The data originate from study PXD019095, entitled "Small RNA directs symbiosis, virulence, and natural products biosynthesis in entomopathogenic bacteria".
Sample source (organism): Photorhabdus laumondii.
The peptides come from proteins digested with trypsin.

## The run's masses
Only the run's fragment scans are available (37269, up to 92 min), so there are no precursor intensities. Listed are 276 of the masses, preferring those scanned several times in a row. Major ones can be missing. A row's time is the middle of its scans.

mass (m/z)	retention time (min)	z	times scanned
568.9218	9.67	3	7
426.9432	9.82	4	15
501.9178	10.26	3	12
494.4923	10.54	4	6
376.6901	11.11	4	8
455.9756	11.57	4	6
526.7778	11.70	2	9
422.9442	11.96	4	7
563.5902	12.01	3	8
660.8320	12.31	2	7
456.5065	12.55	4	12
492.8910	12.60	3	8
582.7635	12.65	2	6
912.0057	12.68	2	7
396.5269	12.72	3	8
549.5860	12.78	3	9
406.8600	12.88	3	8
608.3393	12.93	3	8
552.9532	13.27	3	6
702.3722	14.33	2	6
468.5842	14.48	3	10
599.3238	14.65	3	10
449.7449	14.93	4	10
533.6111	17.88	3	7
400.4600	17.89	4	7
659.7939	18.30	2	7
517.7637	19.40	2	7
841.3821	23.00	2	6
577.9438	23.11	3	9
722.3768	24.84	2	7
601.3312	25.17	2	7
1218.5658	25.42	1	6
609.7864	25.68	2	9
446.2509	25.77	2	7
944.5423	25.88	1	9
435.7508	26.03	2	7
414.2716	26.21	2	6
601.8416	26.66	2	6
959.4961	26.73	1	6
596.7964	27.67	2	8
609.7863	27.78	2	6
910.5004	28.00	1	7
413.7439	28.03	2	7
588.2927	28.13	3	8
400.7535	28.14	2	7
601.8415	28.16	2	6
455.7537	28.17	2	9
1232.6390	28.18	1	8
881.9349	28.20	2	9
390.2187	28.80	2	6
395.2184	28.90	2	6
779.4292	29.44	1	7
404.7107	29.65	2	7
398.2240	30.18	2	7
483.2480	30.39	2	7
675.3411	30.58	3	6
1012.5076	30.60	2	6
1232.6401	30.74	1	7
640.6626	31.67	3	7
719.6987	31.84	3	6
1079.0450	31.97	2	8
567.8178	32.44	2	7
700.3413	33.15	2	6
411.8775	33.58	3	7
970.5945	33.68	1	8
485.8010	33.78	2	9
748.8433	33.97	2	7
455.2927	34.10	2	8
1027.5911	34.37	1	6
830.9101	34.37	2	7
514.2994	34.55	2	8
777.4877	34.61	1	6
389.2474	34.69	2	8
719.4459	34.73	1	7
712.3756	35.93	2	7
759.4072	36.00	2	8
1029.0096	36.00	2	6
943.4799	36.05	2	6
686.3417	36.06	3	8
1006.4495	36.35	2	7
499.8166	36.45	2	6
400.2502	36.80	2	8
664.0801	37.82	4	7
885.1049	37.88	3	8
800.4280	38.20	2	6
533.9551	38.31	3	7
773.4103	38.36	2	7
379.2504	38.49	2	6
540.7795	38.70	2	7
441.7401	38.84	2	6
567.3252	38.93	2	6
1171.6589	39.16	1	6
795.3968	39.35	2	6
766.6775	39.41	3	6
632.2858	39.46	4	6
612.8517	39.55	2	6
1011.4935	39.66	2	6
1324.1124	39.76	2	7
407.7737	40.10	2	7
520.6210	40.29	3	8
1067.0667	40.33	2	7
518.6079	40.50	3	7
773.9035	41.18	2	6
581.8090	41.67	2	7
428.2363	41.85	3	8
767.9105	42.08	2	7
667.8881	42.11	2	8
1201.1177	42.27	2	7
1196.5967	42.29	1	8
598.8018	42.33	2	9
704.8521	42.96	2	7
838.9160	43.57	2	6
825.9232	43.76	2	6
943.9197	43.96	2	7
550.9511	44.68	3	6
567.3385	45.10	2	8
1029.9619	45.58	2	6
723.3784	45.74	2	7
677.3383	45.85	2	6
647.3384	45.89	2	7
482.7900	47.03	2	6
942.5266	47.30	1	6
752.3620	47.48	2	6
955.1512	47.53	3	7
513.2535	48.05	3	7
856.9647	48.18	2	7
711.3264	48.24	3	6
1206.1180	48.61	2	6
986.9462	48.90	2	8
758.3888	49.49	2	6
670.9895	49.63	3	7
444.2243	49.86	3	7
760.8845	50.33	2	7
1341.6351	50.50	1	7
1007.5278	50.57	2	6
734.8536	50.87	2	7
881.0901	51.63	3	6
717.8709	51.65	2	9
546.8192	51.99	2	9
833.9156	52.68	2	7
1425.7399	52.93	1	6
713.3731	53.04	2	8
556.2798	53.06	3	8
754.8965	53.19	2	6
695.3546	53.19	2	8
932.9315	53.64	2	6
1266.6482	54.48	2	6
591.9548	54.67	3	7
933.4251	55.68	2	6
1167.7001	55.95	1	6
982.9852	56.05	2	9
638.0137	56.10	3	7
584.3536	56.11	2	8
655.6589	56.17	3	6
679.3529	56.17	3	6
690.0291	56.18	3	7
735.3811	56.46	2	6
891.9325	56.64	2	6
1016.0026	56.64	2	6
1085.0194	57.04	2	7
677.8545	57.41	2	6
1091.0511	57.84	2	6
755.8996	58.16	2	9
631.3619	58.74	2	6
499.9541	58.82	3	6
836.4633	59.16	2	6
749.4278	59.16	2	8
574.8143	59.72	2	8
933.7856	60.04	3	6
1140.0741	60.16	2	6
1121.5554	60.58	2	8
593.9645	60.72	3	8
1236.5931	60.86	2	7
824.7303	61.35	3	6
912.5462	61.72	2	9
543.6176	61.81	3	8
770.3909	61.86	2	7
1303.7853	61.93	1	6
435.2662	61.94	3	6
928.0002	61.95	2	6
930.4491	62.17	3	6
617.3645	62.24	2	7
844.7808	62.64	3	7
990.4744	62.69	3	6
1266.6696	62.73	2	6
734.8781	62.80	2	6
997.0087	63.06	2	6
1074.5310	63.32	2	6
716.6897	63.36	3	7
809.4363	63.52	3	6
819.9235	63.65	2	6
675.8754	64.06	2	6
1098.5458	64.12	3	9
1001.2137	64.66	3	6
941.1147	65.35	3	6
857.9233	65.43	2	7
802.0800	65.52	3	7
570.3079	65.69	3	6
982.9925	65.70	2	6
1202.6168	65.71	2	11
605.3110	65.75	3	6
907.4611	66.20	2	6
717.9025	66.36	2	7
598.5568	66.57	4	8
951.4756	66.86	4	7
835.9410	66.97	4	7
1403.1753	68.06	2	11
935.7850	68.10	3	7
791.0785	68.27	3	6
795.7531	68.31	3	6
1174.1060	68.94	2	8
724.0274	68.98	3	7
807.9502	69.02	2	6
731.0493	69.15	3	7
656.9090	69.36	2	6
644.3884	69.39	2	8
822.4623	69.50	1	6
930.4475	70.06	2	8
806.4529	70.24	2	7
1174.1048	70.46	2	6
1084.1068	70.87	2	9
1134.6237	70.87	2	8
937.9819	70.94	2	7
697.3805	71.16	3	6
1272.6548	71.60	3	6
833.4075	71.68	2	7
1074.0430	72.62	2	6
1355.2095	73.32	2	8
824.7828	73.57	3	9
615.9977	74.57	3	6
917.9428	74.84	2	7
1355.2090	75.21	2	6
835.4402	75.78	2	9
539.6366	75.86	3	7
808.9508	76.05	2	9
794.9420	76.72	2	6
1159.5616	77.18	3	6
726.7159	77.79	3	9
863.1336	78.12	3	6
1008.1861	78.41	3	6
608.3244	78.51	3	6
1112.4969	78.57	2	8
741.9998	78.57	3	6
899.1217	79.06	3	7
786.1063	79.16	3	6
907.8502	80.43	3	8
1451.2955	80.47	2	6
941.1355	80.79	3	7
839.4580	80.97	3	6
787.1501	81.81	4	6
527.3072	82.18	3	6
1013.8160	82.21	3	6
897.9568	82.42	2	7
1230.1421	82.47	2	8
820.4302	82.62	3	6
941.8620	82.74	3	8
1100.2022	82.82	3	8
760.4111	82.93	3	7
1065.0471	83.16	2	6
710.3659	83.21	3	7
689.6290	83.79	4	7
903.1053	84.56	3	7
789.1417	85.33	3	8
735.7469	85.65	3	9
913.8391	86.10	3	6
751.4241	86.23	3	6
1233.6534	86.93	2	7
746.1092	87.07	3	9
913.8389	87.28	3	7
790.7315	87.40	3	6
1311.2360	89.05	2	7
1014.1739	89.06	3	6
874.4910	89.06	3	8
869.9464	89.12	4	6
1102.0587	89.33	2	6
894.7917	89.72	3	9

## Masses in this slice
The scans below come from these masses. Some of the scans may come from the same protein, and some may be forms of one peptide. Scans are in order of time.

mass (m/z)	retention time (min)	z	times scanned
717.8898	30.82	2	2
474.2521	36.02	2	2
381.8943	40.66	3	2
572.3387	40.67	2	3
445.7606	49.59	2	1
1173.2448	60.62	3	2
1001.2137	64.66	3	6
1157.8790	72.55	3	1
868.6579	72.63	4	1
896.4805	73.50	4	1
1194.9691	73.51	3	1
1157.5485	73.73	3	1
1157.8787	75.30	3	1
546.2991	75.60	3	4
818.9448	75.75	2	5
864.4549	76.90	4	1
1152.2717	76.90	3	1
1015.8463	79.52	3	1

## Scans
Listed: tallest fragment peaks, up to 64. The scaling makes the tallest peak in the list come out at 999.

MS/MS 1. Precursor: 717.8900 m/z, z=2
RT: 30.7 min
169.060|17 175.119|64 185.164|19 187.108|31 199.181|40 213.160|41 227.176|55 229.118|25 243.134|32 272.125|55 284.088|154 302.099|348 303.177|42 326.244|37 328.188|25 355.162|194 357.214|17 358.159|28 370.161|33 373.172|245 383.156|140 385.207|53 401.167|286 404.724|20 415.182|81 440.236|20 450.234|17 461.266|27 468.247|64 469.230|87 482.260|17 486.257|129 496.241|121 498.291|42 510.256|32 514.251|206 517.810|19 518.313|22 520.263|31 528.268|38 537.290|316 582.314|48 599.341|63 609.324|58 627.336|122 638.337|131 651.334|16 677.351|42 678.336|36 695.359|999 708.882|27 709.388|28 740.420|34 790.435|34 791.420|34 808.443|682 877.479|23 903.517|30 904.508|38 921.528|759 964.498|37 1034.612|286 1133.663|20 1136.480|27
Possible peptides:
- EGDVILLGTPHQR	99%
Annotation: 169.060 = b_2-H2O; 175.119 = y_1; 185.164 = internal VI-CO; 199.181 = internal IL-CO; 213.160 = internal VI; 227.176 = internal IL; 272.125 = internal GDV; 284.088 = b_3-H2O; 302.099 = b_3; 303.177 = y_2; 326.244 = internal VIL; 328.188 = internal DVI; 373.172 = a_4; 383.156 = b_4-H2O; 385.207 = internal GDVI; 401.167 = b_4; 404.724 = y_7^2; 440.236 = y_3; 461.266 = y_8^2; 486.257 = a_5; 496.241 = b_5-H2O; 514.251 = b_5; 517.810 = y_9^2; 518.313 = y_9^2+i; 520.263 = y_4-NH3; 537.290 = y_4; 599.341 = a_6; 609.324 = b_6-H2O; 627.336 = b_6; 638.337 = y_5; 677.351 = y_6-H2O; 678.336 = y_6-NH3; 695.359 = y_6; 708.882 = precursor-H2O^2; 709.388 = precursor-H2O^2+i; 740.420 = b_7; 790.435 = y_7-H2O; 791.420 = y_7-NH3; 808.443 = y_7; 903.517 = y_8-H2O; 904.508 = y_8-NH3; 921.528 = y_8; 1034.612 = y_9

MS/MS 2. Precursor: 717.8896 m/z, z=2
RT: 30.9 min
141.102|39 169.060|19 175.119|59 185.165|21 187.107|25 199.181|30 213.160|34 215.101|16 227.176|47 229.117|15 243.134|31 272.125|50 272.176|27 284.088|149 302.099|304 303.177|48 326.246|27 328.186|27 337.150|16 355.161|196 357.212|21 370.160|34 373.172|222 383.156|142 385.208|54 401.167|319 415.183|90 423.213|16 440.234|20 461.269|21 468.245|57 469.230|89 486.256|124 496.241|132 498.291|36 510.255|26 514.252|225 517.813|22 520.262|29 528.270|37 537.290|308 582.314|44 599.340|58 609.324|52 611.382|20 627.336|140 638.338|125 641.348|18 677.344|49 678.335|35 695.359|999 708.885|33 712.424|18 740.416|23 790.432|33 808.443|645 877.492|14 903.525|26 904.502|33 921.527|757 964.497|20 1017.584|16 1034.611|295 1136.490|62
The same precursor as scan 1 and at about the same time. Shared peaks include scan 1's y_4, y_5, y_6, y_7, y_8, y_8^2, y_9 and y_9^2.
Possible peptides:
- EGDVILLGTPHQR	99%
Annotation: 169.060 = b_2-H2O; 175.119 = y_1; 185.165 = internal VI-CO; 187.107 = internal DV-CO; 199.181 = internal IL-CO; 213.160 = internal VI; 215.101 = internal DV; 227.176 = internal IL; 272.125 = internal GDV; 284.088 = b_3-H2O; 302.099 = b_3; 303.177 = y_2; 326.246 = internal VIL; 328.186 = internal DVI; 373.172 = a_4; 383.156 = b_4-H2O; 385.208 = internal GDVI; 401.167 = b_4; 423.213 = y_3-NH3; 440.234 = y_3; 461.269 = y_8^2; 486.256 = a_5; 496.241 = b_5-H2O; 514.252 = b_5; 517.813 = y_9^2; 520.262 = y_4-NH3; 537.290 = y_4; 599.340 = a_6; 609.324 = b_6-H2O; 627.336 = b_6; 638.338 = y_5; 677.344 = y_6-H2O; 678.335 = y_6-NH3; 695.359 = y_6; 708.885 = precursor-H2O^2; 712.424 = a_7; 740.416 = b_7; 790.432 = y_7-H2O; 808.443 = y_7; 903.525 = y_8-H2O; 904.502 = y_8-NH3; 921.527 = y_8; 1017.584 = y_9-NH3; 1034.611 = y_9

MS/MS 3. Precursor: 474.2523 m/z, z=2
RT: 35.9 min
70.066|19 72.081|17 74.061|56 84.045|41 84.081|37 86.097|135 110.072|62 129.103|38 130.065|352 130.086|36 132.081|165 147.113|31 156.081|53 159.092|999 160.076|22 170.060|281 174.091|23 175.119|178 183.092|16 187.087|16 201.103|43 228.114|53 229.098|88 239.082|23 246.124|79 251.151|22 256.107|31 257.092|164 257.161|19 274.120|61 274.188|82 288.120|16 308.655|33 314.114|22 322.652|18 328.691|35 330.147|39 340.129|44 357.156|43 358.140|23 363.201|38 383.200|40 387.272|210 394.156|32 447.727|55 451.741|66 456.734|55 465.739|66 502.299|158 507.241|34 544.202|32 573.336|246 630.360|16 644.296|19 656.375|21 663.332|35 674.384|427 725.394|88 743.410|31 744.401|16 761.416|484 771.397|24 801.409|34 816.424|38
Possible peptides:
- WSTADLVR	99%
Annotation: 72.081 = V immonium; 74.061 = T immonium; 86.097 = L/I immonium; 159.092 = W immonium; 175.119 = y_1; 246.124 = a_2; 256.107 = b_2-H2O; 257.161 = y_2-NH3; 274.120 = b_2; 274.188 = y_2; 288.120 = internal TAD; 328.691 = y_6-H2O^2; 357.156 = b_3-H2O; 387.272 = y_3; 465.739 = precursor-NH3^2; 502.299 = y_4; 573.336 = y_5; 656.375 = y_6-H2O; 674.384 = y_6; 743.410 = y_7-H2O; 744.401 = y_7-H2O+i; 761.416 = y_7

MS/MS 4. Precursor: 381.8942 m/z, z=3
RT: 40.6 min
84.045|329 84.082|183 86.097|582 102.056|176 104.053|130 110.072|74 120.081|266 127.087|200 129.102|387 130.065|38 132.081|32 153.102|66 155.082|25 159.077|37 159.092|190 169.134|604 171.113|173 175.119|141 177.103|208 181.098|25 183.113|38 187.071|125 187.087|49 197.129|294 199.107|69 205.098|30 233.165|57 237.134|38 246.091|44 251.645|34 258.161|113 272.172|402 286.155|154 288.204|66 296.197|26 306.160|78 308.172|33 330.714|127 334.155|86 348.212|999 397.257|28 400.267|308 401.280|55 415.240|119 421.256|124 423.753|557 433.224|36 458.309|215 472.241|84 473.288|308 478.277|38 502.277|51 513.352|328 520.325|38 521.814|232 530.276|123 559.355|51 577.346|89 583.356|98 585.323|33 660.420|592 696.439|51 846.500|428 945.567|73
Possible peptides:
- TPVWFIKPR	99%
Annotation: 84.082 = K-NH3 immonium; 86.097 = L/I immonium; 120.081 = F immonium; 159.092 = W immonium; 169.134 = internal PV-CO; 171.113 = a_2; 175.119 = y_1; 181.098 = b_2-H2O; 197.129 = internal PV; 199.107 = b_2; 258.161 = internal VW-CO; 272.172 = y_2; 286.155 = internal VW; 306.160 = internal WF-CO; 330.714 = y_5^2; 334.155 = internal WF; 348.212 = y_8^3; 400.267 = y_3; 415.240 = y_6-NH3^2; 423.753 = y_6^2; 433.224 = internal VWF; 473.288 = y_7^2; 513.352 = y_4; 521.814 = y_8^2; 530.276 = internal PVWF; 660.420 = y_5; 846.500 = y_6; 945.567 = y_7

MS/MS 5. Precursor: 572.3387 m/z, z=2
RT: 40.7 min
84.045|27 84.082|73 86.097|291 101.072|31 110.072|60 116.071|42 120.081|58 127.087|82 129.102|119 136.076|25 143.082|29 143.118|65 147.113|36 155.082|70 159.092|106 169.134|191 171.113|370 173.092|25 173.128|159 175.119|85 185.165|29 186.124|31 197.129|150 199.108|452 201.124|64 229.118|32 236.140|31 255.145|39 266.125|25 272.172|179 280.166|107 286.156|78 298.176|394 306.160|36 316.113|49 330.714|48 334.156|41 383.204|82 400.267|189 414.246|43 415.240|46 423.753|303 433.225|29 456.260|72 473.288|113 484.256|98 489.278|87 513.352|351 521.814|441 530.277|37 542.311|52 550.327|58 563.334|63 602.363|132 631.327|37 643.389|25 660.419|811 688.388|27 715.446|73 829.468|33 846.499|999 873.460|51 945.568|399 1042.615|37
Same neutral mass as scan 4, in a different charge state and at about the same time. Recurring here: scan 4's y_4, y_5, y_5^2, y_6, y_6^2, y_7, y_7^2 and y_8^2.
Possible peptides:
- TPVWFIKPR	99%
Annotation: 84.082 = K-NH3 immonium; 86.097 = L/I immonium; 120.081 = F immonium; 159.092 = W immonium; 169.134 = internal PV-CO; 171.113 = a_2; 175.119 = y_1; 197.129 = internal PV; 199.108 = b_2; 255.145 = y_2-NH3; 272.172 = y_2; 280.166 = b_3-H2O; 286.156 = internal VW; 298.176 = b_3; 306.160 = internal WF-CO; 330.714 = y_5^2; 334.156 = internal WF; 383.204 = internal PVW; 400.267 = y_3; 415.240 = y_6-NH3^2; 423.753 = y_6^2; 433.225 = internal VWF; 456.260 = a_4; 473.288 = y_7^2; 484.256 = b_4; 513.352 = y_4; 521.814 = y_8^2; 530.277 = internal PVWF; 563.334 = precursor-H2O^2; 631.327 = b_5; 643.389 = y_5-NH3; 660.419 = y_5; 829.468 = y_6-NH3; 846.499 = y_6; 945.568 = y_7; 1042.615 = y_8

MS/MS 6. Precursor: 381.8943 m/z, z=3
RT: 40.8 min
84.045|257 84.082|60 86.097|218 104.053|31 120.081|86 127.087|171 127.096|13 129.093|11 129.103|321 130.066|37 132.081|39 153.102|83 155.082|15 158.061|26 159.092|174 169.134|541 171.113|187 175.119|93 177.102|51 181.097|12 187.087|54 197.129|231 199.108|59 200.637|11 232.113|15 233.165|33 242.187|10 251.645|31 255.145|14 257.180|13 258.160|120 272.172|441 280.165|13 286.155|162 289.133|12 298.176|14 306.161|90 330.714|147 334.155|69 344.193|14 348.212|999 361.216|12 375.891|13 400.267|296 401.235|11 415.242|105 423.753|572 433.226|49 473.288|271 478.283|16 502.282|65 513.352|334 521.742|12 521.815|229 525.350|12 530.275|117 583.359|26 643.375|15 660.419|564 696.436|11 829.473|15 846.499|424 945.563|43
Same precursor as scan 4 and at about the same time. Recurring here: that scan's y_5, y_5^2, y_6, y_6^2, y_7, y_7^2, y_8^2 and y_8^3.
Possible peptides:
- TPVWFIKPR	99%
Annotation: 84.082 = K-NH3 immonium; 86.097 = L/I immonium; 120.081 = F immonium; 159.092 = W immonium; 169.134 = internal PV-CO; 171.113 = a_2; 175.119 = y_1; 181.097 = b_2-H2O; 197.129 = internal PV; 199.108 = b_2; 200.637 = y_3^2; 242.187 = internal IK; 255.145 = y_2-NH3; 257.180 = y_4^2; 258.160 = internal VW-CO; 272.172 = y_2; 280.165 = b_3-H2O; 286.155 = internal VW; 298.176 = b_3; 306.161 = internal WF-CO; 330.714 = y_5^2; 334.155 = internal WF; 348.212 = y_8^3; 375.891 = precursor-H2O^3; 400.267 = y_3; 415.242 = y_6-NH3^2; 423.753 = y_6^2; 433.226 = internal VWF; 473.288 = y_7^2; 513.352 = y_4; 521.815 = y_8^2; 530.275 = internal PVWF; 660.419 = y_5; 829.473 = y_6-NH3; 846.499 = y_6; 945.563 = y_7

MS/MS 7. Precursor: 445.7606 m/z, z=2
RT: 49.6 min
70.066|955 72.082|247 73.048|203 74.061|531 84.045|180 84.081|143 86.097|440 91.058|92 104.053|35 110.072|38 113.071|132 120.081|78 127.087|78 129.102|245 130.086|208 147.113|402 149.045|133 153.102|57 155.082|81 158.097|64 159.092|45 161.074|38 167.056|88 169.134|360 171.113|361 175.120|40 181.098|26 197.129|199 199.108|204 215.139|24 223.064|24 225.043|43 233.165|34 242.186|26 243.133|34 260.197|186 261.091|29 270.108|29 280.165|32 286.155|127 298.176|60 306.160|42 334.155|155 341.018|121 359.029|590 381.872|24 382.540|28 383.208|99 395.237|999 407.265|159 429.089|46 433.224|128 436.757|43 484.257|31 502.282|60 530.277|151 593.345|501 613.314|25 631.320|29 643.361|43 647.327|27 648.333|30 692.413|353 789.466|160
Relative to scan 4, the neutral mass is about 253.15 Da lighter. Shared peaks include scan 4's b_2. Moved by the same mass: scan 4's y_3 to 147.113 (y_1 here), y_4 to 260.197 (y_2 here), y_5 to 407.265 (y_3 here), y_6 to 593.345 (y_4 here), y_7 to 692.413 (y_5 here).
Possible peptides:
- TPVWFIK	99%
Annotation: 70.066 = P immonium; 72.082 = V immonium; 74.061 = a_1; 84.081 = K-NH3 immonium; 86.097 = L/I immonium; 120.081 = F immonium; 129.102 = y_1-H2O; 130.086 = y_1-NH3; 147.113 = y_1; 159.092 = W immonium; 169.134 = internal PV-CO; 171.113 = a_2; 181.098 = b_2-H2O; 197.129 = internal PV; 199.108 = b_2; 242.186 = y_2-H2O; 260.197 = y_2; 280.165 = b_3-H2O; 286.155 = internal VW; 298.176 = b_3; 306.160 = internal WF-CO; 334.155 = internal WF; 383.208 = internal PVW; 395.237 = y_6^2; 407.265 = y_3; 433.224 = internal VWF; 436.757 = precursor-H2O^2; 484.257 = b_4; 530.277 = internal PVWF; 593.345 = y_4; 613.314 = b_5-H2O; 631.320 = b_5; 643.361 = internal PVWFI; 692.413 = y_5; 789.466 = y_6

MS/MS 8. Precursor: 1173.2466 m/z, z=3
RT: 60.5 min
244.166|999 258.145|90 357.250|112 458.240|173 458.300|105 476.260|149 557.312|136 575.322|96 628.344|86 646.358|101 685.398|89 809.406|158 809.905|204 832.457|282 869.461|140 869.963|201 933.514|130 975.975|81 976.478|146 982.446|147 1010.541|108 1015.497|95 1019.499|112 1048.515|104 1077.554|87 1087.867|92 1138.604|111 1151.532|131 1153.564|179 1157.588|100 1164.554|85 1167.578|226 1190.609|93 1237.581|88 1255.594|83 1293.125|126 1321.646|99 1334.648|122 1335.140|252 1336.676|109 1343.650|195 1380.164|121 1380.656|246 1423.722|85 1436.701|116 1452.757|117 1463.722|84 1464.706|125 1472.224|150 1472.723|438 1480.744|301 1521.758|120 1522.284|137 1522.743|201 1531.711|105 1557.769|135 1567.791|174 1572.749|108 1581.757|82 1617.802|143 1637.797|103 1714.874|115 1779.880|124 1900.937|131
Possible peptides:
- GTVFAVALNHQSQVDFWHGSFQQTPYNTLPK	99%
Annotation: 244.166 = y_2; 258.145 = b_3; 357.250 = y_3; 458.240 = b_5-H2O; 458.300 = y_4; 476.260 = b_5; 557.312 = b_6-H2O; 575.322 = b_6; 628.344 = b_7-H2O; 646.358 = b_7; 809.406 = y_14^2; 809.905 = y_14^2+i; 832.457 = y_7; 933.514 = y_8; 975.975 = y_16^2; 976.478 = y_16^2+i; 1010.541 = b_10; 1019.499 = b_18^2; 1138.604 = b_11; 1167.578 = precursor-NH3^3; 1293.125 = b_23^2; 1334.648 = b_24-H2O^2; 1335.140 = b_24-NH3^2; 1336.676 = y_11; 1343.650 = b_24^2; 1380.164 = y_23^2; 1380.656 = y_23^2+i; 1423.722 = y_12; 1436.701 = y_24^2; 1452.757 = b_14; 1463.722 = y_13-NH3; 1464.706 = b_26-H2O^2; 1472.224 = y_25^2; 1472.723 = y_25^2+i; 1480.744 = y_13; 1521.758 = y_26^2; 1522.284 = y_26^2+i; 1567.791 = b_15; 1572.749 = b_28-NH3^2; 1617.802 = y_14; 1637.797 = b_29^2; 1714.874 = b_16; 1900.937 = b_17

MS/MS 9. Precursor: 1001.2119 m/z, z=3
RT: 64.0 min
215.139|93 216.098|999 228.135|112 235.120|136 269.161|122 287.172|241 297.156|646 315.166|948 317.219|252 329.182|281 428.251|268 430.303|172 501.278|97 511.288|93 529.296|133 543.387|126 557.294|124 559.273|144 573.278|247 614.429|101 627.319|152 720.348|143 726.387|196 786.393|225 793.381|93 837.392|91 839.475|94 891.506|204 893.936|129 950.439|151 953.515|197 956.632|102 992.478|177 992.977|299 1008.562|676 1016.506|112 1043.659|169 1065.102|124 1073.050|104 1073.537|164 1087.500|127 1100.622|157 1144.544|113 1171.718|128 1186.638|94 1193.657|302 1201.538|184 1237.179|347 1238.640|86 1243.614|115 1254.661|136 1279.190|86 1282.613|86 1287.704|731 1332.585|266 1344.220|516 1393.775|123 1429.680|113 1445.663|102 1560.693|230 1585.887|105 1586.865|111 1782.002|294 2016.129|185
Possible peptides:
- NTVITSGEAIPHPVGEEVQSGATLALIIGK	99%
Annotation: 215.139 = internal IT; 216.098 = b_2; 228.135 = internal VQ; 235.120 = internal PH; 287.172 = a_3; 297.156 = b_3-H2O; 315.166 = b_3; 317.219 = y_3; 428.251 = b_4; 430.303 = y_4; 511.288 = b_5-H2O; 529.296 = b_5; 543.387 = y_5; 614.429 = y_6; 891.506 = y_18^2; 956.632 = y_10; 1008.562 = y_20^2; 1043.659 = y_11; 1065.102 = y_21^2; 1100.622 = y_22^2; 1171.718 = y_12; 1193.657 = y_24^2; 1237.179 = y_25^2; 1279.190 = y_26-NH3^2; 1287.704 = y_26^2; 1344.220 = y_27^2; 1393.775 = y_28^2; 1585.887 = y_16; 1586.865 = y_16+i; 1782.002 = y_18; 2016.129 = y_20

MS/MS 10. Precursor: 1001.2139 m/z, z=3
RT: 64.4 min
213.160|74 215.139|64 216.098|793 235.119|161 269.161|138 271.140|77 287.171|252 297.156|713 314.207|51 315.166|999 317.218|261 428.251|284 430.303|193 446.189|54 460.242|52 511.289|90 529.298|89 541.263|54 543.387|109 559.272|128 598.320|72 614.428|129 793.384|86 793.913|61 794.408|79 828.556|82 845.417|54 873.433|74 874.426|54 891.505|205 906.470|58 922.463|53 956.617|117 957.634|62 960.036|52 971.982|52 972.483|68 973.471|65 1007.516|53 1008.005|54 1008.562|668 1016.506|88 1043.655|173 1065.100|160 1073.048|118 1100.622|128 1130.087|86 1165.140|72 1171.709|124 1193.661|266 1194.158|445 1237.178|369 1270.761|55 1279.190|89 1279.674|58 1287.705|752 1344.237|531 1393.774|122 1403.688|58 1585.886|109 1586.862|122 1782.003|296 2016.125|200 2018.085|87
Same precursor as scan 9 and at about the same time. Recurring here: scan 9's y_20^2, y_21^2, y_22^2, y_24^2, y_25^2, y_26^2, y_27^2 and y_28^2.
Possible peptides:
- NTVITSGEAIPHPVGEEVQSGATLALIIGK	99%
Annotation: 213.160 = internal VI; 215.139 = internal IT; 216.098 = b_2; 235.119 = internal PH; 287.171 = a_3; 297.156 = b_3-H2O; 314.207 = internal TVI; 315.166 = b_3; 317.218 = y_3; 428.251 = b_4; 430.303 = y_4; 511.289 = b_5-H2O; 529.298 = b_5; 543.387 = y_5; 598.320 = b_6-H2O; 614.428 = y_6; 828.556 = y_8; 873.433 = b_9; 874.426 = b_9+i; 891.505 = y_18^2; 956.617 = y_10; 957.634 = y_10+i; 960.036 = y_19^2; 1008.562 = y_20^2; 1043.655 = y_11; 1065.100 = y_21^2; 1100.622 = y_22^2; 1165.140 = y_23^2; 1171.709 = y_12; 1193.661 = y_24^2; 1194.158 = y_24^2+i; 1237.178 = y_25^2; 1279.190 = y_26-NH3^2; 1279.674 = y_26-NH3^2+i; 1287.705 = y_26^2; 1344.237 = y_27^2; 1393.774 = y_28^2; 1585.886 = y_16; 1782.003 = y_18; 2016.125 = y_20

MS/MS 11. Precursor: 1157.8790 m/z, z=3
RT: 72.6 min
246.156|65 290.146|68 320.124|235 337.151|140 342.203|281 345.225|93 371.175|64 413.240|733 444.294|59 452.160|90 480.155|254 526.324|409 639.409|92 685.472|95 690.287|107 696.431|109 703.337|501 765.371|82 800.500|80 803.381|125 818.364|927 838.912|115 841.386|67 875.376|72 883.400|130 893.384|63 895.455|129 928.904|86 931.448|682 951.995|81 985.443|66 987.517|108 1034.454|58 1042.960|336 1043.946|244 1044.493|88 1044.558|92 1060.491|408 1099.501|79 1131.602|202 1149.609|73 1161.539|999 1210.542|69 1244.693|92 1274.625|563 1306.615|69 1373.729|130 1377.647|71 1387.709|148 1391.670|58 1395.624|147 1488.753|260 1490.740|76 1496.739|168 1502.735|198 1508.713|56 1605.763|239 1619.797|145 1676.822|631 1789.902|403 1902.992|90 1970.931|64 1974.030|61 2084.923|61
Possible peptides:
- DGFC[+57.0215]PIGQMTHPESIDALDIITEIN[+0.9840]GQEVDR	99%
Annotation: 290.146 = y_2; 320.124 = b_3; 342.203 = internal LDI; 371.175 = internal C[+57.0215]PI; 413.240 = internal IDAL; 452.160 = a_4; 480.155 = b_4; 690.287 = b_6; 703.337 = y_6; 818.364 = y_7; 875.376 = b_8; 893.384 = b_16^2; 928.904 = b_17^2; 931.448 = y_8; 985.443 = b_18^2; 1034.454 = b_19-NH3^2; 1042.960 = b_19^2; 1060.491 = y_9; 1099.501 = b_20^2; 1161.539 = y_10; 1274.625 = y_11; 1387.709 = y_12; 1391.670 = y_25^2; 1496.739 = y_27^2; 1502.735 = y_13; 2084.923 = b_19

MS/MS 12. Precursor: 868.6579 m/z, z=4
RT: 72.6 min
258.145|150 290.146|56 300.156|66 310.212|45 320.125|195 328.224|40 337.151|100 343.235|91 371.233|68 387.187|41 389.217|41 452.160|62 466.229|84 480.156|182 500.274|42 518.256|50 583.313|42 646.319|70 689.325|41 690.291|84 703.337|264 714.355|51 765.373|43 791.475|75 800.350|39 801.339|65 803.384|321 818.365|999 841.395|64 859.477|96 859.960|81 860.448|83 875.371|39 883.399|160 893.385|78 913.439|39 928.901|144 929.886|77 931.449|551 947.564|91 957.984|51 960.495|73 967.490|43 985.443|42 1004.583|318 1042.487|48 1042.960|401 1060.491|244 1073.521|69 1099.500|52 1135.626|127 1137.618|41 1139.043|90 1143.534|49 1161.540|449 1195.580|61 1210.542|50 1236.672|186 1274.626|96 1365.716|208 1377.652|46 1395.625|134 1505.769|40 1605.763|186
Same neutral mass as scan 11, at another charge and at about the same time. Shared peaks include that scan's b_20^2, y_2, y_6, y_7, y_8, y_9, y_10 and y_11.
Possible peptides:
- DGFC[+57.0215]PIGQMTHPESIDALDIITEIN[+0.9840]GQEVDR	99%
Annotation: 290.146 = y_2; 300.156 = internal IDA; 310.212 = internal IIT-H2O; 320.125 = b_3; 328.224 = internal IIT; 387.187 = internal SIDA; 389.217 = y_3; 452.160 = a_4; 466.229 = y_8^2; 480.156 = b_4; 518.256 = y_4; 646.319 = y_5; 690.291 = b_6; 703.337 = y_6; 800.350 = y_7-H2O; 801.339 = y_7-NH3; 818.365 = y_7; 875.371 = b_8; 893.385 = b_16^2; 913.439 = y_8-H2O; 928.901 = b_17^2; 931.449 = y_8; 957.984 = y_17^2; 985.443 = b_18^2; 1042.487 = y_9-H2O; 1042.960 = b_19^2; 1060.491 = y_9; 1099.500 = b_20^2; 1143.534 = y_10-H2O; 1161.540 = y_10; 1274.626 = y_11

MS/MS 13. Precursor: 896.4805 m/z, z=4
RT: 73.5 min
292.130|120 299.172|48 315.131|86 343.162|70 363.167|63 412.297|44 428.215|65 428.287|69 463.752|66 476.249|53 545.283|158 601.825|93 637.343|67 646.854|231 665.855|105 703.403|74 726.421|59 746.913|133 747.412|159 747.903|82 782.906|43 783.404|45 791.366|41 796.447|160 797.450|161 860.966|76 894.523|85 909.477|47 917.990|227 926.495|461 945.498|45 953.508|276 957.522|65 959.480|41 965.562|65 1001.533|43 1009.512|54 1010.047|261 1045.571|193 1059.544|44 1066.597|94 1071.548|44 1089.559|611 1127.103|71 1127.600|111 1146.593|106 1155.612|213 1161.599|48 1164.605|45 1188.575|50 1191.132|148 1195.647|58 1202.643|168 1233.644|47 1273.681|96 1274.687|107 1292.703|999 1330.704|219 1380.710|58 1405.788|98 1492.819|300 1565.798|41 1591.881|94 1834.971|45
Possible peptides:
- KVAIENAAEYIAGYALANEVSLPETAFYRPAIK	99%
Annotation: 292.130 = internal AGY; 299.172 = internal LAN; 315.131 = internal ENA; 343.162 = internal NEV; 363.167 = internal AGYA; 428.215 = internal AIEN; 428.287 = y_4; 463.752 = b_9^2; 545.283 = b_10^2; 601.825 = b_11^2; 637.343 = b_12^2; 646.854 = y_11^2; 665.855 = b_13^2; 703.403 = y_12^2; 726.421 = b_7; 746.913 = y_13^2; 747.412 = y_13^2+i; 747.903 = y_13^2+2i; 782.906 = b_15^2; 783.404 = b_15^2+i; 796.447 = y_14^2; 797.450 = b_8; 860.966 = y_15^2; 894.523 = y_7; 909.477 = b_9-NH3; 917.990 = y_16^2; 926.495 = b_9; 953.508 = y_17^2; 965.562 = y_8; 1001.533 = y_18-NH3^2; 1010.047 = y_18^2; 1045.571 = y_19^2; 1066.597 = y_9; 1071.548 = b_10-H2O; 1089.559 = b_10; 1127.103 = y_20^2; 1127.600 = y_20^2+i; 1155.612 = y_21^2; 1191.132 = y_22^2; 1195.647 = y_10; 1202.643 = b_11; 1273.681 = b_12; 1274.687 = y_11-H2O; 1292.703 = y_11; 1330.704 = b_13; 1405.788 = y_12; 1492.819 = y_13; 1591.881 = y_14; 1834.971 = y_16

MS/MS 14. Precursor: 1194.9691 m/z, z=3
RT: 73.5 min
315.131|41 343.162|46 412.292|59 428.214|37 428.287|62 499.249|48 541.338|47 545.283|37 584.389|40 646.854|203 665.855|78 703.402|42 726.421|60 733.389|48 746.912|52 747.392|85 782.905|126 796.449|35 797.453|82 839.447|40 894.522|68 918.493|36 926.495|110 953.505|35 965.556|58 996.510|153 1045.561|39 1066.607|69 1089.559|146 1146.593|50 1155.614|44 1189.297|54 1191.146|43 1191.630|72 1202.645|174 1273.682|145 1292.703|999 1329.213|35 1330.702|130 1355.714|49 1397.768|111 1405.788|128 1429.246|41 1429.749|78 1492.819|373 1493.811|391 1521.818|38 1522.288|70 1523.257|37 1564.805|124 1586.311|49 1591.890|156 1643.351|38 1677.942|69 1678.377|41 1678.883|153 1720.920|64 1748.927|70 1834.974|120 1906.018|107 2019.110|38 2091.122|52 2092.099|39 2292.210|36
The same neutral mass as scan 13, at another charge and at about the same time. Recurring here: that scan's y_13^2, y_14, y_14^2, y_16, y_17^2, y_19^2, y_21^2 and y_22^2.
Possible peptides:
- KVAIENAAEYIAGYALANEVSLPETAFYRPAIK	99%
Annotation: 315.131 = internal ENA; 343.162 = internal NEV; 412.292 = b_4; 428.214 = internal AIEN; 428.287 = y_4; 541.338 = b_5; 545.283 = b_10^2; 584.389 = y_5; 646.854 = y_11^2; 665.855 = b_13^2; 703.402 = y_12^2; 726.421 = b_7; 746.912 = y_13^2; 747.392 = b_14^2; 782.905 = b_15^2; 796.449 = y_14^2; 797.453 = b_8; 839.447 = b_16^2; 894.522 = y_7; 926.495 = b_9; 953.505 = y_17^2; 965.556 = y_8; 996.510 = b_19^2; 1045.561 = y_19^2; 1066.607 = y_9; 1089.559 = b_10; 1155.614 = y_21^2; 1189.297 = precursor-NH3^3; 1191.146 = y_22^2; 1191.630 = y_22^2+i; 1202.645 = b_11; 1273.682 = b_12; 1292.703 = y_11; 1329.213 = y_24^2; 1330.702 = b_13; 1405.788 = y_12; 1429.246 = y_26^2; 1429.749 = y_26^2+i; 1492.819 = y_13; 1493.811 = y_13+i; 1564.805 = b_15; 1586.311 = y_29^2; 1591.890 = y_14; 1678.377 = y_31^2; 1678.883 = y_31^2+i; 1720.920 = y_15; 1748.927 = b_17; 1834.974 = y_16; 1906.018 = y_17; 2019.110 = y_18; 2292.210 = y_21-H2O

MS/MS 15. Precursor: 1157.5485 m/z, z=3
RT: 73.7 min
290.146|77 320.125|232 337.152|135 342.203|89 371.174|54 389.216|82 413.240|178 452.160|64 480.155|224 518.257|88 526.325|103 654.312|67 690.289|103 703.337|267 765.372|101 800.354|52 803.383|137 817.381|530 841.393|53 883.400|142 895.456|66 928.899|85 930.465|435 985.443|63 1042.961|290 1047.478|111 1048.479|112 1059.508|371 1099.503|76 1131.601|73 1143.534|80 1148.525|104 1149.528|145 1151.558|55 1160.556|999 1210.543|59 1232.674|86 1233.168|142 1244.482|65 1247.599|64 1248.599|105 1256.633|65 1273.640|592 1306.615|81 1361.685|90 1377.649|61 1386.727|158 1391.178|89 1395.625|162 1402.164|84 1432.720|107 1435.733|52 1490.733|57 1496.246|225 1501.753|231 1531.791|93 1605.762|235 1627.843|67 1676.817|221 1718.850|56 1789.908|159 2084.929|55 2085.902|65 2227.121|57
Compared with scan 12, this peptide measures about 0.98 Da lighter. Recurring here: scan 12's b_17^2, b_18^2, b_19^2, b_20^2, y_2, y_3, y_4 and y_6. Shifted by that mass: scan 12's y_7 to 817.381, y_8 to 930.465, y_9 to 1059.508, y_10 to 1160.556, y_11 to 1273.640.
Possible peptides:
- DGFC[+57.0215]PIGQMTHPESIDALDIITEINGQEVDR	99%
Annotation: 290.146 = y_2; 320.125 = b_3; 371.174 = internal C[+57.0215]PI; 389.216 = y_3; 452.160 = a_4; 480.155 = b_4; 518.257 = y_4; 690.289 = b_6; 703.337 = y_6; 800.354 = y_7-NH3; 817.381 = y_7; 928.899 = b_17^2; 930.465 = y_8; 985.443 = b_18^2; 1042.961 = b_19^2; 1059.508 = y_9; 1099.503 = b_20^2; 1143.534 = y_10-NH3; 1160.556 = y_10; 1273.640 = y_11; 1386.727 = y_12; 1391.178 = y_25^2; 1496.246 = y_27^2; 1501.753 = y_13; 2227.121 = y_20
Probable co-eluting peptide: DIIAILGMDELSEDDKLVVAR, charge 2, m/z 1158.11; its peaks: 342.203 = b_3; 413.240 = b_4; 526.325 = b_5; 1131.601 = y_10; 1676.817 = y_15; 1789.908 = y_16

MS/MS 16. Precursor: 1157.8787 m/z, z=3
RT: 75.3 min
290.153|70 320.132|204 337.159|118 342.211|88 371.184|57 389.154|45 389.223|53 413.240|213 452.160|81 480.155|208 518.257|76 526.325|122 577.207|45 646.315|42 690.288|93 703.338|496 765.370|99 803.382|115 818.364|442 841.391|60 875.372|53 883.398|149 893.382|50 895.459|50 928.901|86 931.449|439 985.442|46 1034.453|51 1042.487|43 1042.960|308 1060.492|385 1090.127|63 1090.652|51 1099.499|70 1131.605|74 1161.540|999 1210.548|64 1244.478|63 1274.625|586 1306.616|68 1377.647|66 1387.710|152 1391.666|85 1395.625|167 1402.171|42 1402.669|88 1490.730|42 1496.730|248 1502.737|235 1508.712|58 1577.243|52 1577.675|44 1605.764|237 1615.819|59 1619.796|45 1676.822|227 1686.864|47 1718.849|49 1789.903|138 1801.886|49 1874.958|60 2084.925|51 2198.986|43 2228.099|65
The same precursor as scan 11, but 3 min later. Shared peaks include scan 11's y_8, y_9, y_10, y_11, y_12, y_13, y_25^2 and y_27^2.
Possible peptides:
- DGFC[+57.0215]PIGQMTHPESIDALDIITEIN[+0.9840]GQEVDR	99%
Annotation: 413.240 = internal IDAL; 452.160 = a_4; 480.155 = b_4; 518.257 = y_4; 577.207 = b_5; 646.315 = y_5; 690.288 = b_6; 703.338 = y_6; 818.364 = y_7; 875.372 = b_8; 893.382 = b_16^2; 928.901 = b_17^2; 931.449 = y_8; 985.442 = b_18^2; 1034.453 = b_19-NH3^2; 1042.487 = y_9-H2O; 1042.960 = b_19^2; 1060.492 = y_9; 1099.499 = b_20^2; 1161.540 = y_10; 1274.625 = y_11; 1387.710 = y_12; 1391.666 = y_25^2; 1496.730 = y_27^2; 1502.737 = y_13; 1615.819 = y_14; 1686.864 = y_15; 1801.886 = y_16; 2084.925 = b_19; 2228.099 = y_20

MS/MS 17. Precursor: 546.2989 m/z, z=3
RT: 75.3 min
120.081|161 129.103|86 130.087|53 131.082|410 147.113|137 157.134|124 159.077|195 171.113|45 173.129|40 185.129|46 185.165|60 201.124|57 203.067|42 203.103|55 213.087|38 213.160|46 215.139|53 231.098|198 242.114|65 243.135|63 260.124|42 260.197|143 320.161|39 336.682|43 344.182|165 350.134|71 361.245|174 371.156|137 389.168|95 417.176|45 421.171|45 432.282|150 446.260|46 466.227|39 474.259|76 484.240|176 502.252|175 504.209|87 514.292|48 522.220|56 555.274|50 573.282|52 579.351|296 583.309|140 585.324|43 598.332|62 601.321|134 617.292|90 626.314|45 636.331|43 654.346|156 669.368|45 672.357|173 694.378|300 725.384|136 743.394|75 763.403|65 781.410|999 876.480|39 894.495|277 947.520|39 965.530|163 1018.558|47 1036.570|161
Possible peptides:
- SATELVAALSDFATLK	99%
Annotation: 120.081 = F immonium; 129.103 = y_1-H2O; 130.087 = y_1-NH3; 131.082 = a_2; 147.113 = y_1; 157.134 = internal AL-CO; 159.077 = b_2; 171.113 = internal VA; 173.129 = internal LS-CO; 185.129 = internal AL; 185.165 = internal LV-CO; 201.124 = internal LS; 203.067 = internal SD; 203.103 = internal TE-CO; 213.087 = internal TE-H2O; 213.160 = internal LV; 215.139 = internal TL; 231.098 = internal TE; 242.114 = b_3-H2O; 243.135 = internal EL; 260.124 = b_3; 260.197 = y_2; 320.161 = internal FAT; 344.182 = internal TEL; 350.134 = internal SDF; 361.245 = y_3; 371.156 = b_4-H2O; 389.168 = b_4; 421.171 = internal SDFA; 432.282 = y_4; 474.259 = a_5; 484.240 = b_5-H2O; 502.252 = b_5; 579.351 = y_5; 583.309 = b_6-H2O; 601.321 = b_6; 654.346 = b_7-H2O; 672.357 = b_7; 694.378 = y_6; 725.384 = b_8-H2O; 743.394 = b_8; 763.403 = y_7-H2O; 781.410 = y_7; 876.480 = y_8-H2O; 894.495 = y_8; 947.520 = y_9-H2O; 965.530 = y_9; 1018.558 = y_10-H2O; 1036.570 = y_10

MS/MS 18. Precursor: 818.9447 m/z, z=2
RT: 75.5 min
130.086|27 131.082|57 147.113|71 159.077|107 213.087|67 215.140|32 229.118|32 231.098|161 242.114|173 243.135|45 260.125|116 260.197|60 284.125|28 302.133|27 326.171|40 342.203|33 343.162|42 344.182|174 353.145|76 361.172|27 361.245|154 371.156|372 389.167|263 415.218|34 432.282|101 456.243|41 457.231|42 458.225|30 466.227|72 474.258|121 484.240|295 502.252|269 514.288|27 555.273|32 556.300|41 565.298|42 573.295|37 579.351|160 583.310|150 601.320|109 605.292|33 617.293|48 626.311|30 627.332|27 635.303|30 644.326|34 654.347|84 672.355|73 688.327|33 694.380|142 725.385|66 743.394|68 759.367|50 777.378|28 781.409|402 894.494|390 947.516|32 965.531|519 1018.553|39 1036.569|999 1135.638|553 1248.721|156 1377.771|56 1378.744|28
The same neutral mass as scan 17, in a different charge state and at about the same time. The peaks in common include scan 17's y_3, y_4, y_5, y_6, y_7, y_8, y_9 and y_10.
Possible peptides:
- SATELVAALSDFATLK	99%
Annotation: 130.086 = y_1-NH3; 131.082 = a_2; 147.113 = y_1; 159.077 = b_2; 213.087 = internal TE-H2O; 215.140 = internal TL; 231.098 = internal TE; 242.114 = b_3-H2O; 243.135 = internal EL; 260.125 = b_3; 260.197 = y_2; 284.125 = internal ATE-H2O; 302.133 = internal ATE; 326.171 = internal TEL-H2O; 342.203 = internal ELV; 344.182 = internal TEL; 361.172 = a_4; 361.245 = y_3; 371.156 = b_4-H2O; 389.167 = b_4; 415.218 = internal ATEL; 432.282 = y_4; 474.258 = a_5; 484.240 = b_5-H2O; 502.252 = b_5; 579.351 = y_5; 583.310 = b_6-H2O; 601.320 = b_6; 654.347 = b_7-H2O; 672.355 = b_7; 694.380 = y_6; 725.385 = b_8-H2O; 743.394 = b_8; 781.409 = y_7; 894.494 = y_8; 947.516 = y_9-H2O; 965.531 = y_9; 1018.553 = y_10-H2O; 1036.569 = y_10; 1135.638 = y_11; 1248.721 = y_12; 1377.771 = y_13

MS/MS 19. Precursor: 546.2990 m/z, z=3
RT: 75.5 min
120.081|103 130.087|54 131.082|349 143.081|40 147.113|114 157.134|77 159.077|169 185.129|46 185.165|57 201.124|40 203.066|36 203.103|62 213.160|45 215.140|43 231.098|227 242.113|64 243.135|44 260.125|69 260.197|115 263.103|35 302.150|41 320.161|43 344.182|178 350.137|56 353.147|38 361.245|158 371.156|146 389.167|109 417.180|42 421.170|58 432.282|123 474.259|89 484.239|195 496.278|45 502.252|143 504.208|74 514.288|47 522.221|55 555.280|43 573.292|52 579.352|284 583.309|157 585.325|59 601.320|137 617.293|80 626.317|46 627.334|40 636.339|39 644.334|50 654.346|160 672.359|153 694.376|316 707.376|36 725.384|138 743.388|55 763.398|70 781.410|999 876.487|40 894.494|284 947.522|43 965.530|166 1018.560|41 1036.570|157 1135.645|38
Same precursor as scan 17 and at about the same time. Shared peaks include that scan's y_3, y_4, y_5, y_6, y_7, y_8, y_9 and y_10.
Possible peptides:
- SATELVAALSDFATLK	99%
Annotation: 120.081 = F immonium; 130.087 = y_1-NH3; 131.082 = a_2; 143.081 = internal AA; 147.113 = y_1; 157.134 = internal AL-CO; 159.077 = b_2; 185.129 = internal AL; 185.165 = internal LV-CO; 201.124 = internal LS; 203.066 = internal SD; 203.103 = internal TE-CO; 213.160 = internal LV; 215.140 = internal TL; 231.098 = internal TE; 242.113 = b_3-H2O; 243.135 = internal EL; 260.125 = b_3; 260.197 = y_2; 263.103 = internal DF; 302.150 = internal FAT-H2O; 320.161 = internal FAT; 344.182 = internal TEL; 350.137 = internal SDF; 361.245 = y_3; 371.156 = b_4-H2O; 389.167 = b_4; 421.170 = internal SDFA; 432.282 = y_4; 474.259 = a_5; 484.239 = b_5-H2O; 502.252 = b_5; 579.352 = y_5; 583.309 = b_6-H2O; 601.320 = b_6; 654.346 = b_7-H2O; 672.359 = b_7; 694.376 = y_6; 725.384 = b_8-H2O; 743.388 = b_8; 763.398 = y_7-H2O; 781.410 = y_7; 876.487 = y_8-H2O; 894.494 = y_8; 947.522 = y_9-H2O; 965.530 = y_9; 1018.560 = y_10-H2O; 1036.570 = y_10; 1135.645 = y_11

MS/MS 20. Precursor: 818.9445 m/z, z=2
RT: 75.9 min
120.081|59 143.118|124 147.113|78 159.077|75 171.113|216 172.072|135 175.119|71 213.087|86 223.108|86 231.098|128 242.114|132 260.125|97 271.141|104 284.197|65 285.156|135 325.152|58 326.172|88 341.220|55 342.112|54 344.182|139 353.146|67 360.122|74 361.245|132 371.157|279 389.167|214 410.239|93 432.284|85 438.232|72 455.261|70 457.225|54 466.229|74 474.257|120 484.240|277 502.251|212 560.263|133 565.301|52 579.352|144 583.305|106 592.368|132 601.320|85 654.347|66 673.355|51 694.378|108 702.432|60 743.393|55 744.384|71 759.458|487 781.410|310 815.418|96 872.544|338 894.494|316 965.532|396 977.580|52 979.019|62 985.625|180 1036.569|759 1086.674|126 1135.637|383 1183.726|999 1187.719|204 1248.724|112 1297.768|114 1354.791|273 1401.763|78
The same precursor as scan 18 and at about the same time. Recurring here: scan 18's y_5, y_6, y_7, y_8, y_9, y_10, y_11 and y_12.
Possible peptides:
- SATELVAALSDFATLK	99%
Annotation: 120.081 = F immonium; 147.113 = y_1; 159.077 = b_2; 213.087 = internal TE-H2O; 231.098 = internal TE; 242.114 = b_3-H2O; 260.125 = b_3; 326.172 = internal TEL-H2O; 344.182 = internal TEL; 361.245 = y_3; 371.157 = b_4-H2O; 389.167 = b_4; 432.284 = y_4; 474.257 = a_5; 484.240 = b_5-H2O; 502.251 = b_5; 579.352 = y_5; 583.305 = b_6-H2O; 601.320 = b_6; 654.347 = b_7-H2O; 694.378 = y_6; 743.393 = b_8; 781.410 = y_7; 894.494 = y_8; 965.532 = y_9; 1036.569 = y_10; 1135.637 = y_11; 1248.724 = y_12
Probable co-eluting peptide: AVIGNPTLIGAIMVLR, charge 2, m/z 819.49; its peaks: 171.113 = b_2; 175.119 = y_1; 284.197 = b_3; 341.220 = b_4; 455.261 = b_5; 702.432 = y_6; 759.458 = y_7; 872.544 = y_8; 985.625 = y_9; 1086.674 = y_10; 1183.726 = y_11; 1297.768 = y_12; 1354.791 = y_13

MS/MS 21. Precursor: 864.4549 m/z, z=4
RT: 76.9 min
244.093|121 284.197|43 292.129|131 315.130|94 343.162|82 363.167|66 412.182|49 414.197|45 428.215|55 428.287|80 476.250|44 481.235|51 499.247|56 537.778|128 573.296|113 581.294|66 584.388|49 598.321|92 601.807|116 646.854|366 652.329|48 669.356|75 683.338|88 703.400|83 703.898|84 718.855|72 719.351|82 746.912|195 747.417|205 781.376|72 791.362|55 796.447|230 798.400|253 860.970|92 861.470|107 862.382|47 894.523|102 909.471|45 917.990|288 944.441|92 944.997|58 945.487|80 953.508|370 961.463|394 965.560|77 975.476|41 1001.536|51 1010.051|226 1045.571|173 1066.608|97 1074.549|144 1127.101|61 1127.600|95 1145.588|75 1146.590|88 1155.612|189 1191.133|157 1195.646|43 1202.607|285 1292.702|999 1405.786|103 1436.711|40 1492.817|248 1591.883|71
Relative to scan 14, this peptide measures about 128.09 Da lighter. The peaks in common include that scan's y_13, y_13^2, y_14, y_14^2, y_17^2, y_19^2, y_21^2 and y_22^2. Moved by the same mass: that scan's b_4 to 284.197 (b_3 here), b_7 to 598.321 (b_6 here), b_8 to 669.356 (b_7 here), b_9 to 798.400 (b_8 here), b_10 to 961.463 (b_9 here).
Possible peptides:
- VAIENAAEYIAGYALANEVSLPETAFYRPAIK	99%
Annotation: 244.093 = internal EN; 284.197 = b_3; 292.129 = internal AGY; 315.130 = internal ENA; 343.162 = internal NEV; 363.167 = internal AGYA; 414.197 = internal ANEV; 428.215 = internal AIEN; 428.287 = y_4; 581.294 = b_6-NH3; 584.388 = y_5; 598.321 = b_6; 646.854 = y_11^2; 652.329 = b_7-NH3; 669.356 = b_7; 703.400 = y_12^2; 703.898 = y_12^2+i; 746.912 = y_13^2; 747.417 = y_13^2+i; 781.376 = b_8-NH3; 796.447 = y_14^2; 798.400 = b_8; 860.970 = y_15^2; 861.470 = y_15^2+i; 894.523 = y_7; 909.471 = y_16-NH3^2; 917.990 = y_16^2; 944.441 = b_9-NH3; 944.997 = y_17-NH3^2; 945.487 = y_17-NH3^2+i; 953.508 = y_17^2; 961.463 = b_9; 965.560 = y_8; 1001.536 = y_18-NH3^2; 1010.051 = y_18^2; 1045.571 = y_19^2; 1066.608 = y_9; 1074.549 = b_10; 1127.101 = y_20^2; 1127.600 = y_20^2+i; 1145.588 = b_11; 1146.590 = b_11+i; 1155.612 = y_21^2; 1191.133 = y_22^2; 1195.646 = y_10; 1202.607 = b_12; 1292.702 = y_11; 1405.786 = y_12; 1436.711 = b_14; 1492.817 = y_13; 1591.883 = y_14

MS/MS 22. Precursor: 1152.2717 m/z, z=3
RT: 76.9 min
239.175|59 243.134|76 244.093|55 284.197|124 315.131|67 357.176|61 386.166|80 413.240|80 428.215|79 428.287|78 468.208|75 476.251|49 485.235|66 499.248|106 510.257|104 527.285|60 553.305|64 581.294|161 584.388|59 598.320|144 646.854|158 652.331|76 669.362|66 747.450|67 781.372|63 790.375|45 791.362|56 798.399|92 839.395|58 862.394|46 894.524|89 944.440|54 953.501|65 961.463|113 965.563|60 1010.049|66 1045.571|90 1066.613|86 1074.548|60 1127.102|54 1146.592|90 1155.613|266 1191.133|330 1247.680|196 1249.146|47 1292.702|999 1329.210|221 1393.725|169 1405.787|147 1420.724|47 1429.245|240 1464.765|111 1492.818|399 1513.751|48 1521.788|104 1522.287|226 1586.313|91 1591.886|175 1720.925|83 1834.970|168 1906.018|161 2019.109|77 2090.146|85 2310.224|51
The same neutral mass as scan 21, in a different charge state and at about the same time. The peaks in common include scan 21's y_13, y_14, y_17^2, y_18^2, y_19^2, y_20^2, y_21^2 and y_22^2.
Possible peptides:
- VAIENAAEYIAGYALANEVSLPETAFYRPAIK	99%
Annotation: 243.134 = internal IE; 244.093 = internal EN; 284.197 = b_3; 315.131 = internal ENA; 357.176 = internal IEN; 386.166 = internal ENAA; 413.240 = b_4; 428.215 = internal AIEN; 428.287 = y_4; 510.257 = b_5-NH3; 527.285 = b_5; 581.294 = b_6-NH3; 584.388 = y_5; 598.320 = b_6; 646.854 = y_11^2; 652.331 = b_7-NH3; 669.362 = b_7; 747.450 = y_6; 781.372 = b_8-NH3; 798.399 = b_8; 894.524 = y_7; 944.440 = b_9-NH3; 953.501 = y_17^2; 961.463 = b_9; 965.563 = y_8; 1010.049 = y_18^2; 1045.571 = y_19^2; 1066.613 = y_9; 1074.548 = b_10; 1127.102 = y_20^2; 1146.592 = precursor-NH3^3; 1155.613 = y_21^2; 1191.133 = y_22^2; 1247.680 = y_23^2; 1292.702 = y_11; 1329.210 = y_24^2; 1393.725 = y_25^2; 1405.787 = y_12; 1420.724 = y_26-NH3^2; 1429.245 = y_26^2; 1464.765 = y_27^2; 1492.818 = y_13; 1521.788 = y_28^2; 1522.287 = y_28^2+i; 1586.313 = y_29^2; 1591.886 = y_14; 1720.925 = y_15; 1834.970 = y_16; 1906.018 = y_17; 2019.109 = y_18; 2090.146 = y_19; 2310.224 = y_21

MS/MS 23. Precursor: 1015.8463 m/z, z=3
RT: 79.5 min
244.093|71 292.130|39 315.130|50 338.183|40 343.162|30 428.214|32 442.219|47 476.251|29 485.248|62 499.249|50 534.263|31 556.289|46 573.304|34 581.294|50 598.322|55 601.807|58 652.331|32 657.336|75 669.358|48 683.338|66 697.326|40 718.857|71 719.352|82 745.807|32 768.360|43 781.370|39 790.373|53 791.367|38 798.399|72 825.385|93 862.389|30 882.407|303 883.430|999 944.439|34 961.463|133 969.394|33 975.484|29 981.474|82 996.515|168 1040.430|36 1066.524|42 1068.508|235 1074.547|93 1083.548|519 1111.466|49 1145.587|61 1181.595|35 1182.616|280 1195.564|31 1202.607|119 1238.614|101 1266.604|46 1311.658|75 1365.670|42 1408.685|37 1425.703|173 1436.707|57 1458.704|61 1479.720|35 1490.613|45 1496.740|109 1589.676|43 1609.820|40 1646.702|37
Relative to scan 21, the neutral mass is about 409.27 Da lighter. Shared peaks include that scan's b_6, b_7, b_8, b_9, b_10, b_11, b_12 and b_14. Moved by the same mass, divided by the ion's charge: that scan's y_7 to 485.248 (y_3 here), y_8 to 556.289 (y_4 here), y_9 to 657.336 (y_5 here), y_11 to 883.430 (y_7 here), y_11^2 to 442.219 (y_7^2 here).
Possible peptides:
- VAIENAAEYIAGYALANEVSLPETAFYR	99%
Annotation: 244.093 = internal EN; 292.130 = internal AGY; 315.130 = internal ENA; 338.183 = y_2; 343.162 = internal NEV; 428.214 = internal AIEN; 442.219 = y_7^2; 485.248 = y_3; 556.289 = y_4; 581.294 = b_6-NH3; 598.322 = b_6; 652.331 = b_7-NH3; 657.336 = y_5; 669.358 = b_7; 781.370 = b_8-NH3; 798.399 = b_8; 883.430 = y_7; 944.439 = b_9-NH3; 961.463 = b_9; 996.515 = y_8; 1066.524 = y_9-NH3; 1074.547 = b_10; 1083.548 = y_9; 1145.587 = b_11; 1182.616 = y_10; 1202.607 = b_12; 1311.658 = y_11; 1365.670 = b_13; 1408.685 = y_12-NH3; 1425.703 = y_12; 1436.707 = b_14; 1479.720 = y_13-NH3; 1496.740 = y_13; 1609.820 = y_14

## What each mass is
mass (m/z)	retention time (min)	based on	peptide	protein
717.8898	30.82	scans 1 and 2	EGDVILLGTPHQR	2-hydroxyhepta-2,4-diene-1,7-dioate isomerase (A0A6L9JFZ4)
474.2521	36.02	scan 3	WSTADLVR	2-hydroxyhepta-2,4-diene-1,7-dioate isomerase (A0A6L9JFZ4)
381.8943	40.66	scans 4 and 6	TPVWFIKPR	2-hydroxyhepta-2,4-diene-1,7-dioate isomerase (A0A6L9JFZ4)
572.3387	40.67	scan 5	TPVWFIKPR	2-hydroxyhepta-2,4-diene-1,7-dioate isomerase (A0A6L9JFZ4)
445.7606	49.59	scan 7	TPVWFIK	2-hydroxyhepta-2,4-diene-1,7-dioate isomerase (A0A6L9JFZ4)
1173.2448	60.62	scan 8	GTVFAVALNHQSQVDFWHGSFQQTPYNTLPK	2-hydroxyhepta-2,4-diene-1,7-dioate isomerase (A0A6L9JFZ4)
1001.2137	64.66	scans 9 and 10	NTVITSGEAIPHPVGEEVQSGATLALIIGK	2-hydroxyhepta-2,4-diene-1,7-dioate isomerase (A0A6L9JFZ4)
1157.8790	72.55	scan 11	DGFC[+57.0215]PIGQMTHPESIDALDIITEIN[+0.9840]GQEVDR	2-hydroxyhepta-2,4-diene-1,7-dioate isomerase (A0A6L9JFZ4)
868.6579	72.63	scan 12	DGFC[+57.0215]PIGQMTHPESIDALDIITEIN[+0.9840]GQEVDR	2-hydroxyhepta-2,4-diene-1,7-dioate isomerase (A0A6L9JFZ4)
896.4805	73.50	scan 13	KVAIENAAEYIAGYALANEVSLPETAFYRPAIK	2-hydroxyhepta-2,4-diene-1,7-dioate isomerase (A0A6L9JFZ4)
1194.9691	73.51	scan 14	KVAIENAAEYIAGYALANEVSLPETAFYRPAIK	2-hydroxyhepta-2,4-diene-1,7-dioate isomerase (A0A6L9JFZ4)
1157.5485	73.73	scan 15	DGFC[+57.0215]PIGQMTHPESIDALDIITEINGQEVDR	2-hydroxyhepta-2,4-diene-1,7-dioate isomerase (A0A6L9JFZ4)
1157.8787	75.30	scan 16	DGFC[+57.0215]PIGQMTHPESIDALDIITEIN[+0.9840]GQEVDR	2-hydroxyhepta-2,4-diene-1,7-dioate isomerase (A0A6L9JFZ4)
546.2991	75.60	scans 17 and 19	SATELVAALSDFATLK	2-hydroxyhepta-2,4-diene-1,7-dioate isomerase (A0A6L9JFZ4)
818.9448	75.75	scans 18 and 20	SATELVAALSDFATLK	2-hydroxyhepta-2,4-diene-1,7-dioate isomerase (A0A6L9JFZ4)
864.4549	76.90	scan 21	VAIENAAEYIAGYALANEVSLPETAFYRPAIK	2-hydroxyhepta-2,4-diene-1,7-dioate isomerase (A0A6L9JFZ4)
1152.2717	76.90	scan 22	VAIENAAEYIAGYALANEVSLPETAFYRPAIK	2-hydroxyhepta-2,4-diene-1,7-dioate isomerase (A0A6L9JFZ4)
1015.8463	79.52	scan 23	VAIENAAEYIAGYALANEVSLPETAFYR	2-hydroxyhepta-2,4-diene-1,7-dioate isomerase (A0A6L9JFZ4)

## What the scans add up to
- Scans 1, 2, 3, 4, 5, 6, 7, 8, 9, 10, 11, 12, 13, 14, 15, 16, 17, 18, 19, 20, 21, 22 and 23: 11 peptides of 2-hydroxyhepta-2,4-diene-1,7-dioate isomerase (GPY51_03490, A0A6L9JFZ4). These scans cover residues 3-72, 76-108 and 113-180 of its 210 residues.